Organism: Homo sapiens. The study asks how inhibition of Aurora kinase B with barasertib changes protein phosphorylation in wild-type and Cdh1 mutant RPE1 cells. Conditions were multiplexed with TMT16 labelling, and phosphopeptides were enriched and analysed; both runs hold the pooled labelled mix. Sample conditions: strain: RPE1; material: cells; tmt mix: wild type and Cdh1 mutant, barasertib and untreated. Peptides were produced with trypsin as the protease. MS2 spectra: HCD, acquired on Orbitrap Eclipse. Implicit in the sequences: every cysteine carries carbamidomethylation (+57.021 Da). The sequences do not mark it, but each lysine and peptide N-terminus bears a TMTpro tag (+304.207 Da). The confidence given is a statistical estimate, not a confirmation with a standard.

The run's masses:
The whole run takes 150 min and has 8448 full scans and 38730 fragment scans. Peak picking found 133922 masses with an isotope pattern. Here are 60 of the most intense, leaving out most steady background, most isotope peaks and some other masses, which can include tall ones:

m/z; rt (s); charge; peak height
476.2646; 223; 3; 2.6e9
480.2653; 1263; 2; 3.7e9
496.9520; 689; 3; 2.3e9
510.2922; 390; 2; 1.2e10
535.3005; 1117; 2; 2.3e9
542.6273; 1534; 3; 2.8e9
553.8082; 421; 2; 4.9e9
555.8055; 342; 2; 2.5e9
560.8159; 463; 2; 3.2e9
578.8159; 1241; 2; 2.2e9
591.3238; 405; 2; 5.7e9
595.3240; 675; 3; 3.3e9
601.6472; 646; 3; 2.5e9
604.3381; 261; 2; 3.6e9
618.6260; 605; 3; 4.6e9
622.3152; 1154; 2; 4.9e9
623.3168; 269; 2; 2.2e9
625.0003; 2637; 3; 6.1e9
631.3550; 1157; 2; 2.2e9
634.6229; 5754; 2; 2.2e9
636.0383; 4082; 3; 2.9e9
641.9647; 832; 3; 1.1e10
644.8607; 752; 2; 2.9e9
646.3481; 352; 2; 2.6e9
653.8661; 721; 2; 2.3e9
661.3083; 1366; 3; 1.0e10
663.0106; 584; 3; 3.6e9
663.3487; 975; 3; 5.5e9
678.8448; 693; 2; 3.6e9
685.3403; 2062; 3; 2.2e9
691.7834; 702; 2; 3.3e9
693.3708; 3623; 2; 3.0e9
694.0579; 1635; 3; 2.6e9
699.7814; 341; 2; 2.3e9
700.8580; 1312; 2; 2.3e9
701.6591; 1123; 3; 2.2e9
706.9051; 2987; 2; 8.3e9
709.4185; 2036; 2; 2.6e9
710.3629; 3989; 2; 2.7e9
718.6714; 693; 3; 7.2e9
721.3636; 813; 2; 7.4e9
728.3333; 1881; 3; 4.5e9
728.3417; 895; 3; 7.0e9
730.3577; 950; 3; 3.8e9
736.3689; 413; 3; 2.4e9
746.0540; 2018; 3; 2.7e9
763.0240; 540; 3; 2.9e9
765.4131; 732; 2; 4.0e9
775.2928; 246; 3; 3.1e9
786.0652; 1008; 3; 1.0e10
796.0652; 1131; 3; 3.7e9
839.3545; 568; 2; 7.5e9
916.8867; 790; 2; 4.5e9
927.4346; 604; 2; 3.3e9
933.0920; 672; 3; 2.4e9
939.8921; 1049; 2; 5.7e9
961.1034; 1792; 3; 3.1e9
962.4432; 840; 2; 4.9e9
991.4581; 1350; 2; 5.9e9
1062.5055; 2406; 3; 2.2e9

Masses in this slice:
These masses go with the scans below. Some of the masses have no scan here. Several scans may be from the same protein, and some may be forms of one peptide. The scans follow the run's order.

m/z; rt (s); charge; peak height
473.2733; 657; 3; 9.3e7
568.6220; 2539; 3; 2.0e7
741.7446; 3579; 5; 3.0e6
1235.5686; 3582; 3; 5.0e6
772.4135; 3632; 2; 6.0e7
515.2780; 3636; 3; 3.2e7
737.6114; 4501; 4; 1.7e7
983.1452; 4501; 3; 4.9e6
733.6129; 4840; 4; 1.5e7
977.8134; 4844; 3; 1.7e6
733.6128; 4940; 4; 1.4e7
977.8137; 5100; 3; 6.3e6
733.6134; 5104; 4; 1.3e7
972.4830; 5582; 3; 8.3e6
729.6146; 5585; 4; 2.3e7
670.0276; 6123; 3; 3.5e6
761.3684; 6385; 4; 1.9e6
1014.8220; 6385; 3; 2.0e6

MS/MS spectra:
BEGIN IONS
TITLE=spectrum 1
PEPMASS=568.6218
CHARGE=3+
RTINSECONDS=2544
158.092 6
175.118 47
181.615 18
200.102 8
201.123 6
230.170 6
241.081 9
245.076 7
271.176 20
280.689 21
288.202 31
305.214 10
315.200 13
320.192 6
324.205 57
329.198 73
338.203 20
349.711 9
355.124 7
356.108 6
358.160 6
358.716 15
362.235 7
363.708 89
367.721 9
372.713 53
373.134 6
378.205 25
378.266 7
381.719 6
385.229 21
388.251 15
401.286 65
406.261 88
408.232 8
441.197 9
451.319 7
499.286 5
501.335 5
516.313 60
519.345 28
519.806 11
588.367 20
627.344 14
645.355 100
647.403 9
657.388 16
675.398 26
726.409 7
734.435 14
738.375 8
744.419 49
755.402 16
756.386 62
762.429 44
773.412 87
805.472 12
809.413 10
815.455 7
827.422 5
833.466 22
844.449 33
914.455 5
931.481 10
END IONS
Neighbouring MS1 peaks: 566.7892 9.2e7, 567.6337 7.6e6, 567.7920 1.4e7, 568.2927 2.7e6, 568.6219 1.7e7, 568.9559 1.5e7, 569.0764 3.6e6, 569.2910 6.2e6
Peak annotations:
158.09	y1-NH3
175.12	y1
200.10	internal AQ
245.08	internal ED
271.18	y2-NH3
288.20	y2
305.21	intact tag
355.12	internal QED-H2O
358.16	internal EDI
373.13	internal QED
378.21	y6-H2O++
378.27	a1
401.29	y3
406.26	b1
499.29	y4-NH3
501.34	b2-H2O
516.31	y4
519.35	b2
588.37	b3-H3PO4
627.34	y5-H2O
645.36	y5
675.40	b4-H3PO4
755.40	y6-H2O
756.39	y6-NH3
762.43	b5-H3PO4
773.41	y6
827.42	y7-NH3
833.47	b6-H3PO4
844.45	y7
914.46	y8-NH3
931.48	y8
Possible peptides:
#1 TLS(ph)SSAQEDIIR, medium
#2 TLSS(ph)SAQEDIIR, very low
The doubt is over which residue is modified.

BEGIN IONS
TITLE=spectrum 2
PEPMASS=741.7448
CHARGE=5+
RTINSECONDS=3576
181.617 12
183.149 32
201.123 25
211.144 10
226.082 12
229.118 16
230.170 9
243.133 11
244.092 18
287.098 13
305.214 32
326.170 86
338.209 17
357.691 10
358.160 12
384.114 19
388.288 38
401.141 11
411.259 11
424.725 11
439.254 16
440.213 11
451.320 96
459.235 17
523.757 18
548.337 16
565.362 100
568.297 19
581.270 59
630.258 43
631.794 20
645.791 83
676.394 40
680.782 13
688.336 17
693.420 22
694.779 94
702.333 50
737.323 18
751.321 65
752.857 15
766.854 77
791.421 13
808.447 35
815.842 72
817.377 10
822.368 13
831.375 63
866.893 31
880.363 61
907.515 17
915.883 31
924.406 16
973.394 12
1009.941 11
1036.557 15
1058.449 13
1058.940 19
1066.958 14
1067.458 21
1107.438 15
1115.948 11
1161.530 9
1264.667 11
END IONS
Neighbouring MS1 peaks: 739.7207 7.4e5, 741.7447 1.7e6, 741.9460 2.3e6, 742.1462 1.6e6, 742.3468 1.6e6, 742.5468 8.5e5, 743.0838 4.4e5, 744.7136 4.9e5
Peak annotations:
183.15	internal PI-CO
201.12	internal ID-CO
211.14	internal PI
229.12	internal ID
243.13	internal EL
244.09	internal DQ
305.21	intact tag
326.17	internal PID
358.16	internal DEL
424.73	b4++
439.25	internal PIDI
440.21	internal NPID
451.32	y1
459.24	b5-H3PO4++
523.76	b6-H3PO4++
548.34	y2-NH3
565.36	y2
568.30	internal PIDIE
581.27	b7-H3PO4++
630.26	b7++
645.79	b8-H3PO4++
676.39	y3-NH3
693.42	y3
694.78	b8++
702.33	b9-H3PO4++
751.32	b9++
766.85	b10-H3PO4++
791.42	y4-NH3
808.45	y4
815.84	b10++
831.38	b11-H3PO4++
866.89	b12-H3PO4++
880.36	b11++
907.52	y5
915.88	b12++
1036.56	y6
1161.53	b7-H3PO4
1264.67	y8
Possible peptides:
#1 EREES(ph)EDELEEANGNNPIDIEVDQNK picked at isotope +1, fairly high

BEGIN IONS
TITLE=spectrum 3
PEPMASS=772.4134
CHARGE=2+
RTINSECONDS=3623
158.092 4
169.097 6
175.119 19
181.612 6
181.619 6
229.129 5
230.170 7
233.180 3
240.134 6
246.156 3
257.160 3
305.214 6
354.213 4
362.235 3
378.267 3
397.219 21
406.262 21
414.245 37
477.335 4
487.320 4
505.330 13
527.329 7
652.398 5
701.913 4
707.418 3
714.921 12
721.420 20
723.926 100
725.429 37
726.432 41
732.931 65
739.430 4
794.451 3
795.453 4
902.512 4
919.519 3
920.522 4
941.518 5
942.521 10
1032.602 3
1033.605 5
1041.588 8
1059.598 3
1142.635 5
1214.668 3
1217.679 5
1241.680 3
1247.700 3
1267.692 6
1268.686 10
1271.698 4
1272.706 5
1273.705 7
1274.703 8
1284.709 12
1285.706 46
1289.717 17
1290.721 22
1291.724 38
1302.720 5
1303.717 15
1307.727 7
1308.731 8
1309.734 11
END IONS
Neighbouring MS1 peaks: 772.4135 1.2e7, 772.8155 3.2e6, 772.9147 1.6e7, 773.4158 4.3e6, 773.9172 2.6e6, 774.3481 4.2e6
Peak annotations:
158.09	y1-NH3
175.12	y1
229.13	y2-NH3
240.13	internal PAA
246.16	y2
305.21	intact tag
354.21	y7-H2O++
378.27	a1
397.22	y4-NH3
406.26	b1
414.25	y4
477.34	a2
487.32	b2-H2O
505.33	b2
527.33	y5
652.40	b3
707.42	y7-H2O
721.42	b4-H3PO4
725.43	y7
794.45	y8-H3PO4
919.52	b6-H3PO4
941.52	y9-H3PO4
1032.60	b7-H3PO4
Possible peptides:
#1 TVFS(ph)PTLPAAR, fairly high

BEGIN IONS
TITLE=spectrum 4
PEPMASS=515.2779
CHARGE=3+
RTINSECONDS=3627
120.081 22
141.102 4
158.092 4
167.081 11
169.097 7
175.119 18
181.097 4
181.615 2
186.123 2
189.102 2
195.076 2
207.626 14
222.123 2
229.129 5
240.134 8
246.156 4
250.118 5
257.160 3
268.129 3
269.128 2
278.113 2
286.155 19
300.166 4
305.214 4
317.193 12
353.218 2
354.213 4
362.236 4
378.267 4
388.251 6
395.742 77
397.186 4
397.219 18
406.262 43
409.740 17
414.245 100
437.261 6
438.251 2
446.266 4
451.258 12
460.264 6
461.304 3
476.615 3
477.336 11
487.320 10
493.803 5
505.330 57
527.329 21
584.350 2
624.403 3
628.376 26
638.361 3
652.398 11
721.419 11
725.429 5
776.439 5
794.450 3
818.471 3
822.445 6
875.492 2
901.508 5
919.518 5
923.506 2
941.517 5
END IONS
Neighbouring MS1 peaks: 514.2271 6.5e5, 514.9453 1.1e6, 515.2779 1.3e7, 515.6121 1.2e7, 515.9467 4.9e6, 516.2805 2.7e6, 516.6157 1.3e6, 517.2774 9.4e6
Same neutral mass as scan 3, in a different charge state and at about the same time. Shared peaks include scan 3's b1, b2, b3, y1, y2, y4, y5 and y7.
Peak annotations:
120.08	imm. F
141.10	internal PA-CO
158.09	y1-NH3
169.10	internal PA
175.12	y1
207.63	y4++
229.13	y2-NH3
240.13	internal PAA
246.16	y2
300.17	y3-NH3
305.21	intact tag
317.19	y3
353.22	internal LPAA
354.21	y7-H2O++
378.27	a1
397.22	y4-NH3
406.26	b1
414.25	y4
477.34	a2
487.32	b2-H2O
505.33	b2
527.33	y5
624.40	a3
628.38	y6
652.40	b3
721.42	b4-H3PO4
725.43	y7
794.45	y8-H3PO4
818.47	b5-H3PO4
919.52	b6-H3PO4
941.52	y9-H3PO4
Possible peptides:
#1 TVFS(ph)PTLPAAR, high

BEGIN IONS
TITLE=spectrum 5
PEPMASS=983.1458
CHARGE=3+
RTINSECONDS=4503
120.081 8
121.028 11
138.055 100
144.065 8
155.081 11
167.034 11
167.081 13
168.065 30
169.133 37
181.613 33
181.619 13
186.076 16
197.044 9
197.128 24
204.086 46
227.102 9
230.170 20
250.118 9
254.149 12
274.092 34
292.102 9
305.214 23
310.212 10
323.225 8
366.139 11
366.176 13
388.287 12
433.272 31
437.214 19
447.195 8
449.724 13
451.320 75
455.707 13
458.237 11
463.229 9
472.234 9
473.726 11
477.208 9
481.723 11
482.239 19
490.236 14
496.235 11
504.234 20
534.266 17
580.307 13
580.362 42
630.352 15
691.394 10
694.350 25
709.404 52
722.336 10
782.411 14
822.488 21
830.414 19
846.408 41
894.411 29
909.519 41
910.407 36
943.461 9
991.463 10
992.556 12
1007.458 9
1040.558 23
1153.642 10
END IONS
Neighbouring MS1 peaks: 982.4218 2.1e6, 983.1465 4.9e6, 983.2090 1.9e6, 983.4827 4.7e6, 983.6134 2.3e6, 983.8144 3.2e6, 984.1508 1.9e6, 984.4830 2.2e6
Peak annotations:
254.15	internal GPV
305.21	intact tag
310.21	internal PVI
366.18	internal PPGN
433.27	b1
437.21	internal PPGNA
451.32	y1
463.23	internal PPPGN
534.27	internal PPPGNA
580.31	b2
580.36	y2
630.35	b3-CH4SO
691.39	y3-H2O
694.35	b3
709.40	y3
822.49	y4
909.52	y5
910.41	b5-H3PO4
1007.46	b6-H3PO4
1040.56	y6
1153.64	y7
Possible peptides:
#1 QM(ox)NM(ox)S(ph)PPPGNAGPVIMSIEEK, high

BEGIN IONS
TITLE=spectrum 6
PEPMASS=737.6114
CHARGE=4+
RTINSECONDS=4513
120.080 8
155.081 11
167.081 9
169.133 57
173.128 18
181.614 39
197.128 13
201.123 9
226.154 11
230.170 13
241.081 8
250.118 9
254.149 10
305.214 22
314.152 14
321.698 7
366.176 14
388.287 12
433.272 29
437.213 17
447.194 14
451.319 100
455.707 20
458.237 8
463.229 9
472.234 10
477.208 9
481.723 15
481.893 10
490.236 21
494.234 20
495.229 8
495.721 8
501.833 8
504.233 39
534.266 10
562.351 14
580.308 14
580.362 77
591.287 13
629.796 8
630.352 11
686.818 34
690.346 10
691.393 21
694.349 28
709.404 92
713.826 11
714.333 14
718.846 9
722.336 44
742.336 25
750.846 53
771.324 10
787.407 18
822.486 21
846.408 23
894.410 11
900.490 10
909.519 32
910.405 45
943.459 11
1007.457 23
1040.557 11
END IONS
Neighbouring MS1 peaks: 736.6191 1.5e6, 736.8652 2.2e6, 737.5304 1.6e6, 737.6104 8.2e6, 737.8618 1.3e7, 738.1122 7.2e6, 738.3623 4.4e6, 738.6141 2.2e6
Same neutral mass as scan 5, at another charge and at about the same time. Recurring here: that scan's b2, b3, y1, y2, y3, y4, y5 and y6.
Peak annotations:
254.15	internal GPV
305.21	intact tag
366.18	internal PPGN
433.27	b1
437.21	internal PPGNA
451.32	y1
463.23	internal PPPGN
494.23	internal PPGNAG
534.27	internal PPPGNA
562.35	y2-H2O
580.31	b2
580.36	y2
630.35	b3-CH4SO
691.39	y3-H2O
694.35	b3
709.40	y3
822.49	y4
909.52	y5
910.41	b5-H3PO4
1007.46	b6-H3PO4
1040.56	y6
Possible peptides:
#1 QM(ox)NM(ox)S(ph)PPPGNAGPVIMSIEEK, high

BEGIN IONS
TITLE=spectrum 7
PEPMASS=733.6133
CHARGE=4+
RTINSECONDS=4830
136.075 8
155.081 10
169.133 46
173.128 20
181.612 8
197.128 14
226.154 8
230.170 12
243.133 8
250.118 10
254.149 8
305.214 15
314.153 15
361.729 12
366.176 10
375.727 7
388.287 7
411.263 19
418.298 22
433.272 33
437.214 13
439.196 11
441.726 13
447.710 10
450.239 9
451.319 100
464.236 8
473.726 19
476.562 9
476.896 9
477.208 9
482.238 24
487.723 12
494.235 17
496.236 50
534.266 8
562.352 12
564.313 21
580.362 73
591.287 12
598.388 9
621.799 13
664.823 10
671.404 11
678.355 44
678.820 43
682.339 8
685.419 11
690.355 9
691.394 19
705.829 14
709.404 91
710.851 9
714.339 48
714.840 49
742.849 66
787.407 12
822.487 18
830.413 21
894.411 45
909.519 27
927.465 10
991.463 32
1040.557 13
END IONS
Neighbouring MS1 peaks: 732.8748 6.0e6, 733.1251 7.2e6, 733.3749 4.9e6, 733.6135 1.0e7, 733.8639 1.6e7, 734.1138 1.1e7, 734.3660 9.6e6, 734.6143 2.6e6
Relative to scan 5, this peptide measures about 15.99 Da lighter. Shared peaks include that scan's b1, y1, y2, y3, y4, y5 and y6. Shifted by that mass: scan 5's b2 to 564.31, b3 to 678.36.
Peak annotations:
254.15	internal GPV
305.21	intact tag
366.18	internal PPGN
433.27	b1
437.21	internal PPGNA
451.32	y1
494.24	internal PPGNAG
534.27	internal PPPGNA
562.35	y2-H2O
564.31	b2
580.36	y2
678.36	b3
691.39	y3-H2O
709.40	y3
822.49	y4
894.41	b5-H3PO4
909.52	y5
991.46	b6-H3PO4
1040.56	y6
Possible peptides:
#1 QMNM(ox)S(ph)PPPGNAGPVIMSIEEK, high

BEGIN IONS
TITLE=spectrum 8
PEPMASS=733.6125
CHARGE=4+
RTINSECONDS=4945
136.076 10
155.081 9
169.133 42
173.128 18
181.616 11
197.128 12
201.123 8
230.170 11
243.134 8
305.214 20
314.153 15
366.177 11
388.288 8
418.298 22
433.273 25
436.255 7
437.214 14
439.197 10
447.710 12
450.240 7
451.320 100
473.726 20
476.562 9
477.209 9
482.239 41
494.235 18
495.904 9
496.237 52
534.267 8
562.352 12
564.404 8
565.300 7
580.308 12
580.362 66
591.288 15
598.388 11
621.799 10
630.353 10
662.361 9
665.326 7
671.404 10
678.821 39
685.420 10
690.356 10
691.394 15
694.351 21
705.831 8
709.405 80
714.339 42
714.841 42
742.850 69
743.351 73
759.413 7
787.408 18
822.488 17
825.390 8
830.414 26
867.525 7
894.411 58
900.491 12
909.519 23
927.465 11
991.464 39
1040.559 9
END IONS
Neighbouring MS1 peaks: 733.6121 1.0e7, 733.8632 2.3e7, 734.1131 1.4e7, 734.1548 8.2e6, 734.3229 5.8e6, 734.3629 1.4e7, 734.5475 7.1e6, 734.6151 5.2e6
The same precursor as scan 7, but 2 min later. A modification may sit on another residue here, which would move the fragments between the two sites. Shared peaks include that scan's b1, y1, y2, y3, y4, y5 and y6.
Peak annotations:
305.21	intact tag
366.18	internal PPGN
433.27	b1
437.21	internal PPGNA
451.32	y1
494.24	internal PPGNAG
534.27	internal PPPGNA
562.35	y2-H2O
580.31	b2
580.36	y2
630.35	b3-CH4SO
691.39	y3-H2O
694.35	b3
709.41	y3
822.49	y4
825.39	b4
894.41	b5-H3PO4
909.52	y5
991.46	b6-H3PO4
1040.56	y6
Possible peptides:
#1 QM(ox)NMS(ph)PPPGNAGPVIMSIEEK, high

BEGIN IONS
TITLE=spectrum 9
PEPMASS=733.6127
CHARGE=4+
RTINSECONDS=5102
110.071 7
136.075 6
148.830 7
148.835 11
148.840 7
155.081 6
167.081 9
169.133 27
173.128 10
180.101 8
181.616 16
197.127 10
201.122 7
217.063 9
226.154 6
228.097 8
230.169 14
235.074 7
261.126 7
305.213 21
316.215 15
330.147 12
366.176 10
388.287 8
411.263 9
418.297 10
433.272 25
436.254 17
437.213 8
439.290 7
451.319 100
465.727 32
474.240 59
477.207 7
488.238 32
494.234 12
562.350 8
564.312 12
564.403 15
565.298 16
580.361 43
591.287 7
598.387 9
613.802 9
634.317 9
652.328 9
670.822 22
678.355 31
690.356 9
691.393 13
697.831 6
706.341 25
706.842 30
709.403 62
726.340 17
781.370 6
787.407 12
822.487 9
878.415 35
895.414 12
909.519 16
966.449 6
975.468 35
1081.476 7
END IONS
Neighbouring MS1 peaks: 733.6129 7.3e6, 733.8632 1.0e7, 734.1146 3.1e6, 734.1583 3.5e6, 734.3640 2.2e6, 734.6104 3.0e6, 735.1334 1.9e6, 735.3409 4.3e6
Same precursor as scan 8, but 3 min later. A modification may sit on another residue here, which would move the fragments between the two sites. The peaks in common include scan 8's b1, y1, y2, y3, y4 and y5.
Peak annotations:
305.21	intact tag
366.18	internal PPGN
433.27	b1
437.21	internal PPGNA
451.32	y1
494.23	internal PPGNAG
562.35	y2-H2O
564.31	b2
580.36	y2
678.36	b3
691.39	y3-H2O
709.40	y3
822.49	y4
878.42	b5-H3PO4
909.52	y5
975.47	b6-H3PO4
Possible peptides:
#1 QMNMS(ph)PPPGNAGPVIM(ox)SIEEK, high

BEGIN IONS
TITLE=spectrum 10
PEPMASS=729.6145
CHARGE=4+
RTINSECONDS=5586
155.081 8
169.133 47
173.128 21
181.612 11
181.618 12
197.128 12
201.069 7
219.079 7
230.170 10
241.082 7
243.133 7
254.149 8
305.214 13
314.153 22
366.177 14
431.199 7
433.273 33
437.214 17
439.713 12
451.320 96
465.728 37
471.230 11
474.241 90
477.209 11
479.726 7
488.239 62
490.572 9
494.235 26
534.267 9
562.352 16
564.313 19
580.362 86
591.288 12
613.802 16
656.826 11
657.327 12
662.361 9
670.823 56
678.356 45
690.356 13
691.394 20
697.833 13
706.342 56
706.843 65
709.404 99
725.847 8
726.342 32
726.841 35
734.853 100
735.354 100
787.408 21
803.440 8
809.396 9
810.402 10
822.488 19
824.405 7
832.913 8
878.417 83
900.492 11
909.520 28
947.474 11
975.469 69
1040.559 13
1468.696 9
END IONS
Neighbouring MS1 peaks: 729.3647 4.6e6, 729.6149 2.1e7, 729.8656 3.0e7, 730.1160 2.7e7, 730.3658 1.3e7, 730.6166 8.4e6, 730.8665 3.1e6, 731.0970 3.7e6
Compared with scan 8, the neutral mass is about 15.99 Da lighter. Shared peaks include that scan's b1, y1, y2, y3, y4, y5 and y6. Moved by the same mass: that scan's b2 to 564.31, b3 to 678.36, b4 to 809.40.
Peak annotations:
254.15	internal GPV
305.21	intact tag
366.18	internal PPGN
433.27	b1
437.21	internal PPGNA
451.32	y1
494.24	internal PPGNAG
534.27	internal PPPGNA
562.35	y2-H2O
564.31	b2
580.36	y2
678.36	b3
691.39	y3-H2O
709.40	y3
809.40	b4
822.49	y4
878.42	b5-H3PO4
909.52	y5
975.47	b6-H3PO4
1040.56	y6
1468.70	b12-H3PO4
Possible peptides:
#1 QMNMS(ph)PPPGNAGPVIMSIEEK, high

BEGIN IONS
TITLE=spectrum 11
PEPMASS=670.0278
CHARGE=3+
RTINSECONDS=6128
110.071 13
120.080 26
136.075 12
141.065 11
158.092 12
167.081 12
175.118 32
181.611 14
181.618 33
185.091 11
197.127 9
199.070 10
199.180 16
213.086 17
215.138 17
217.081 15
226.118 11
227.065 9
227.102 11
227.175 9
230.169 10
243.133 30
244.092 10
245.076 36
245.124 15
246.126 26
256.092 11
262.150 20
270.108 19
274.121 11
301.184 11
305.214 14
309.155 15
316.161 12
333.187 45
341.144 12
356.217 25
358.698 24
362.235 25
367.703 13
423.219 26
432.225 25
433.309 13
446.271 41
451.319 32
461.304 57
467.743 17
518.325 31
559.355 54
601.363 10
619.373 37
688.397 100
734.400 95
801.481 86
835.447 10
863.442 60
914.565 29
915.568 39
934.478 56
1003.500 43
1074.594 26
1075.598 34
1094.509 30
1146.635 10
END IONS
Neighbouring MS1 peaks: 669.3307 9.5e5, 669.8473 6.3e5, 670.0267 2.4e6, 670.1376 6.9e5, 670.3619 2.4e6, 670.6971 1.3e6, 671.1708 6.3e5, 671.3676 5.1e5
Peak annotations:
158.09	y1-NH3
175.12	y1
199.07	internal TD-H2O
199.18	internal LI-CO
215.14	internal IE-CO
217.08	internal TD
227.07	internal DE-H2O
227.18	internal LI
243.13	internal IE
245.08	internal DE
245.12	y2-NH3
246.13	internal CL-CO
262.15	y2
274.12	internal CL
305.21	intact tag
316.16	y3-NH3
333.19	y3
356.22	internal LIE
362.24	b1
433.31	a2
446.27	y4
461.30	b2
518.33	b3
559.36	y5
601.36	b4-H2O
619.37	b4
688.40	y6
734.40	b5
801.48	y7
835.45	a6
863.44	b6
914.57	y8
934.48	b7
1074.59	y9
1075.60	y9 iso1
1094.51	b8
Possible peptides:
#1 GVGTDEACLIEILASR, high

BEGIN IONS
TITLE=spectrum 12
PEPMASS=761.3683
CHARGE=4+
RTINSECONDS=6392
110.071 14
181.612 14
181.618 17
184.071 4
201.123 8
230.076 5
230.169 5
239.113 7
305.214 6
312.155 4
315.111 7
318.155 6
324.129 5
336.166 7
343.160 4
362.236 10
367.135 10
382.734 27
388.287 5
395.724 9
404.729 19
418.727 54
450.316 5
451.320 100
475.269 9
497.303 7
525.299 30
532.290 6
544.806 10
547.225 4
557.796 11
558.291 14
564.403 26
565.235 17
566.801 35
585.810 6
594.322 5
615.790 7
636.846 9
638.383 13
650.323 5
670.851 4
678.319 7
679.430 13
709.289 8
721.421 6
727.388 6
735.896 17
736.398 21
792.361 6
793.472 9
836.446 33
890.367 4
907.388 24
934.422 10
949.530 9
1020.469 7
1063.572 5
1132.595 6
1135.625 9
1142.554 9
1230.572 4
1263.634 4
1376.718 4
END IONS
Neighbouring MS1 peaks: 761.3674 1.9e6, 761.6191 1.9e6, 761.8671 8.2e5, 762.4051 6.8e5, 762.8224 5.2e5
Peak annotations:
110.07	imm. H
230.08	internal ND
239.11	internal TH
305.21	intact tag
318.16	internal PTH-H2O
336.17	internal PTH
343.16	internal DLN
362.24	b1
367.14	internal HGGD
451.32	y1
497.30	a2
525.30	b2
564.40	y2
565.24	internal PTHGGD
636.85	y9++
638.38	b3
679.43	y3
721.42	b4-H3PO4
727.39	y11-NH3++
735.90	y11++
736.40	y11++ iso1
793.47	y4
836.45	b5-H3PO4
934.42	b5
949.53	b6-H3PO4
1063.57	b7-H3PO4
1135.63	y8
1230.57	b8-H3PO4
Possible peptides:
#1 GYLT(ph)DLNS(ph)MIPTHGGDINDIK, high

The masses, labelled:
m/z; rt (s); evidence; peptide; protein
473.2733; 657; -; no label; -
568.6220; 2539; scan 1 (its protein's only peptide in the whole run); TLS(ph)SSAQEDIIR (site uncertain); SH2D4A (rests on one peptide)
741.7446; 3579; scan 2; EREES(ph)EDELEEANGNNPIDIEVDQNK picked at isotope +1; RCOR1
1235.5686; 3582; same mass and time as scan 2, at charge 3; EREES(ph)EDELEEANGNNPIDIEVDQNK picked at isotope +1; RCOR1
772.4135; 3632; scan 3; TVFS(ph)PTLPAAR; ZC3HAV1
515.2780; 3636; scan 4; TVFS(ph)PTLPAAR; ZC3HAV1
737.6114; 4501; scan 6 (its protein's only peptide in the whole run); QM(ox)NM(ox)S(ph)PPPGNAGPVIMSIEEK; PABPN1 (or a close relative) (rests on one peptide)
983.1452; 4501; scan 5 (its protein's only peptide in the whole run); QM(ox)NM(ox)S(ph)PPPGNAGPVIMSIEEK; PABPN1 (or a close relative) (rests on one peptide)
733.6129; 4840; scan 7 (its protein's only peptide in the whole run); QMNM(ox)S(ph)PPPGNAGPVIMSIEEK; PABPN1 (or a close relative) (rests on one peptide)
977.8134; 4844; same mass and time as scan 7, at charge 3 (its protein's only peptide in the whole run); QMNM(ox)S(ph)PPPGNAGPVIMSIEEK; PABPN1 (or a close relative) (rests on one peptide)
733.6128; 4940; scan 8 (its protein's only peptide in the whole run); QM(ox)NMS(ph)PPPGNAGPVIMSIEEK; PABPN1 (or a close relative) (rests on one peptide)
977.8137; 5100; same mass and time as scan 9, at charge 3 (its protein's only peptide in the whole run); QMNMS(ph)PPPGNAGPVIM(ox)SIEEK; PABPN1 (or a close relative) (rests on one peptide)
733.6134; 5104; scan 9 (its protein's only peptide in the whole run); QMNMS(ph)PPPGNAGPVIM(ox)SIEEK; PABPN1 (or a close relative) (rests on one peptide)
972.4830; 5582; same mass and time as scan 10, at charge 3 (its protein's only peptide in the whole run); QMNMS(ph)PPPGNAGPVIMSIEEK; PABPN1 (or a close relative) (rests on one peptide)
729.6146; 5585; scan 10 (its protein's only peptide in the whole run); QMNMS(ph)PPPGNAGPVIMSIEEK; PABPN1 (or a close relative) (rests on one peptide)
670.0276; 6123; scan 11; GVGTDEACLIEILASR; ANXA11
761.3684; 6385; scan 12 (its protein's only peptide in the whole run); GYLT(ph)DLNS(ph)MIPTHGGDINDIK; PRPF6 (rests on one peptide)
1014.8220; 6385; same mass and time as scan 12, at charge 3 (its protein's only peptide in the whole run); GYLT(ph)DLNS(ph)MIPTHGGDINDIK; PRPF6 (rests on one peptide)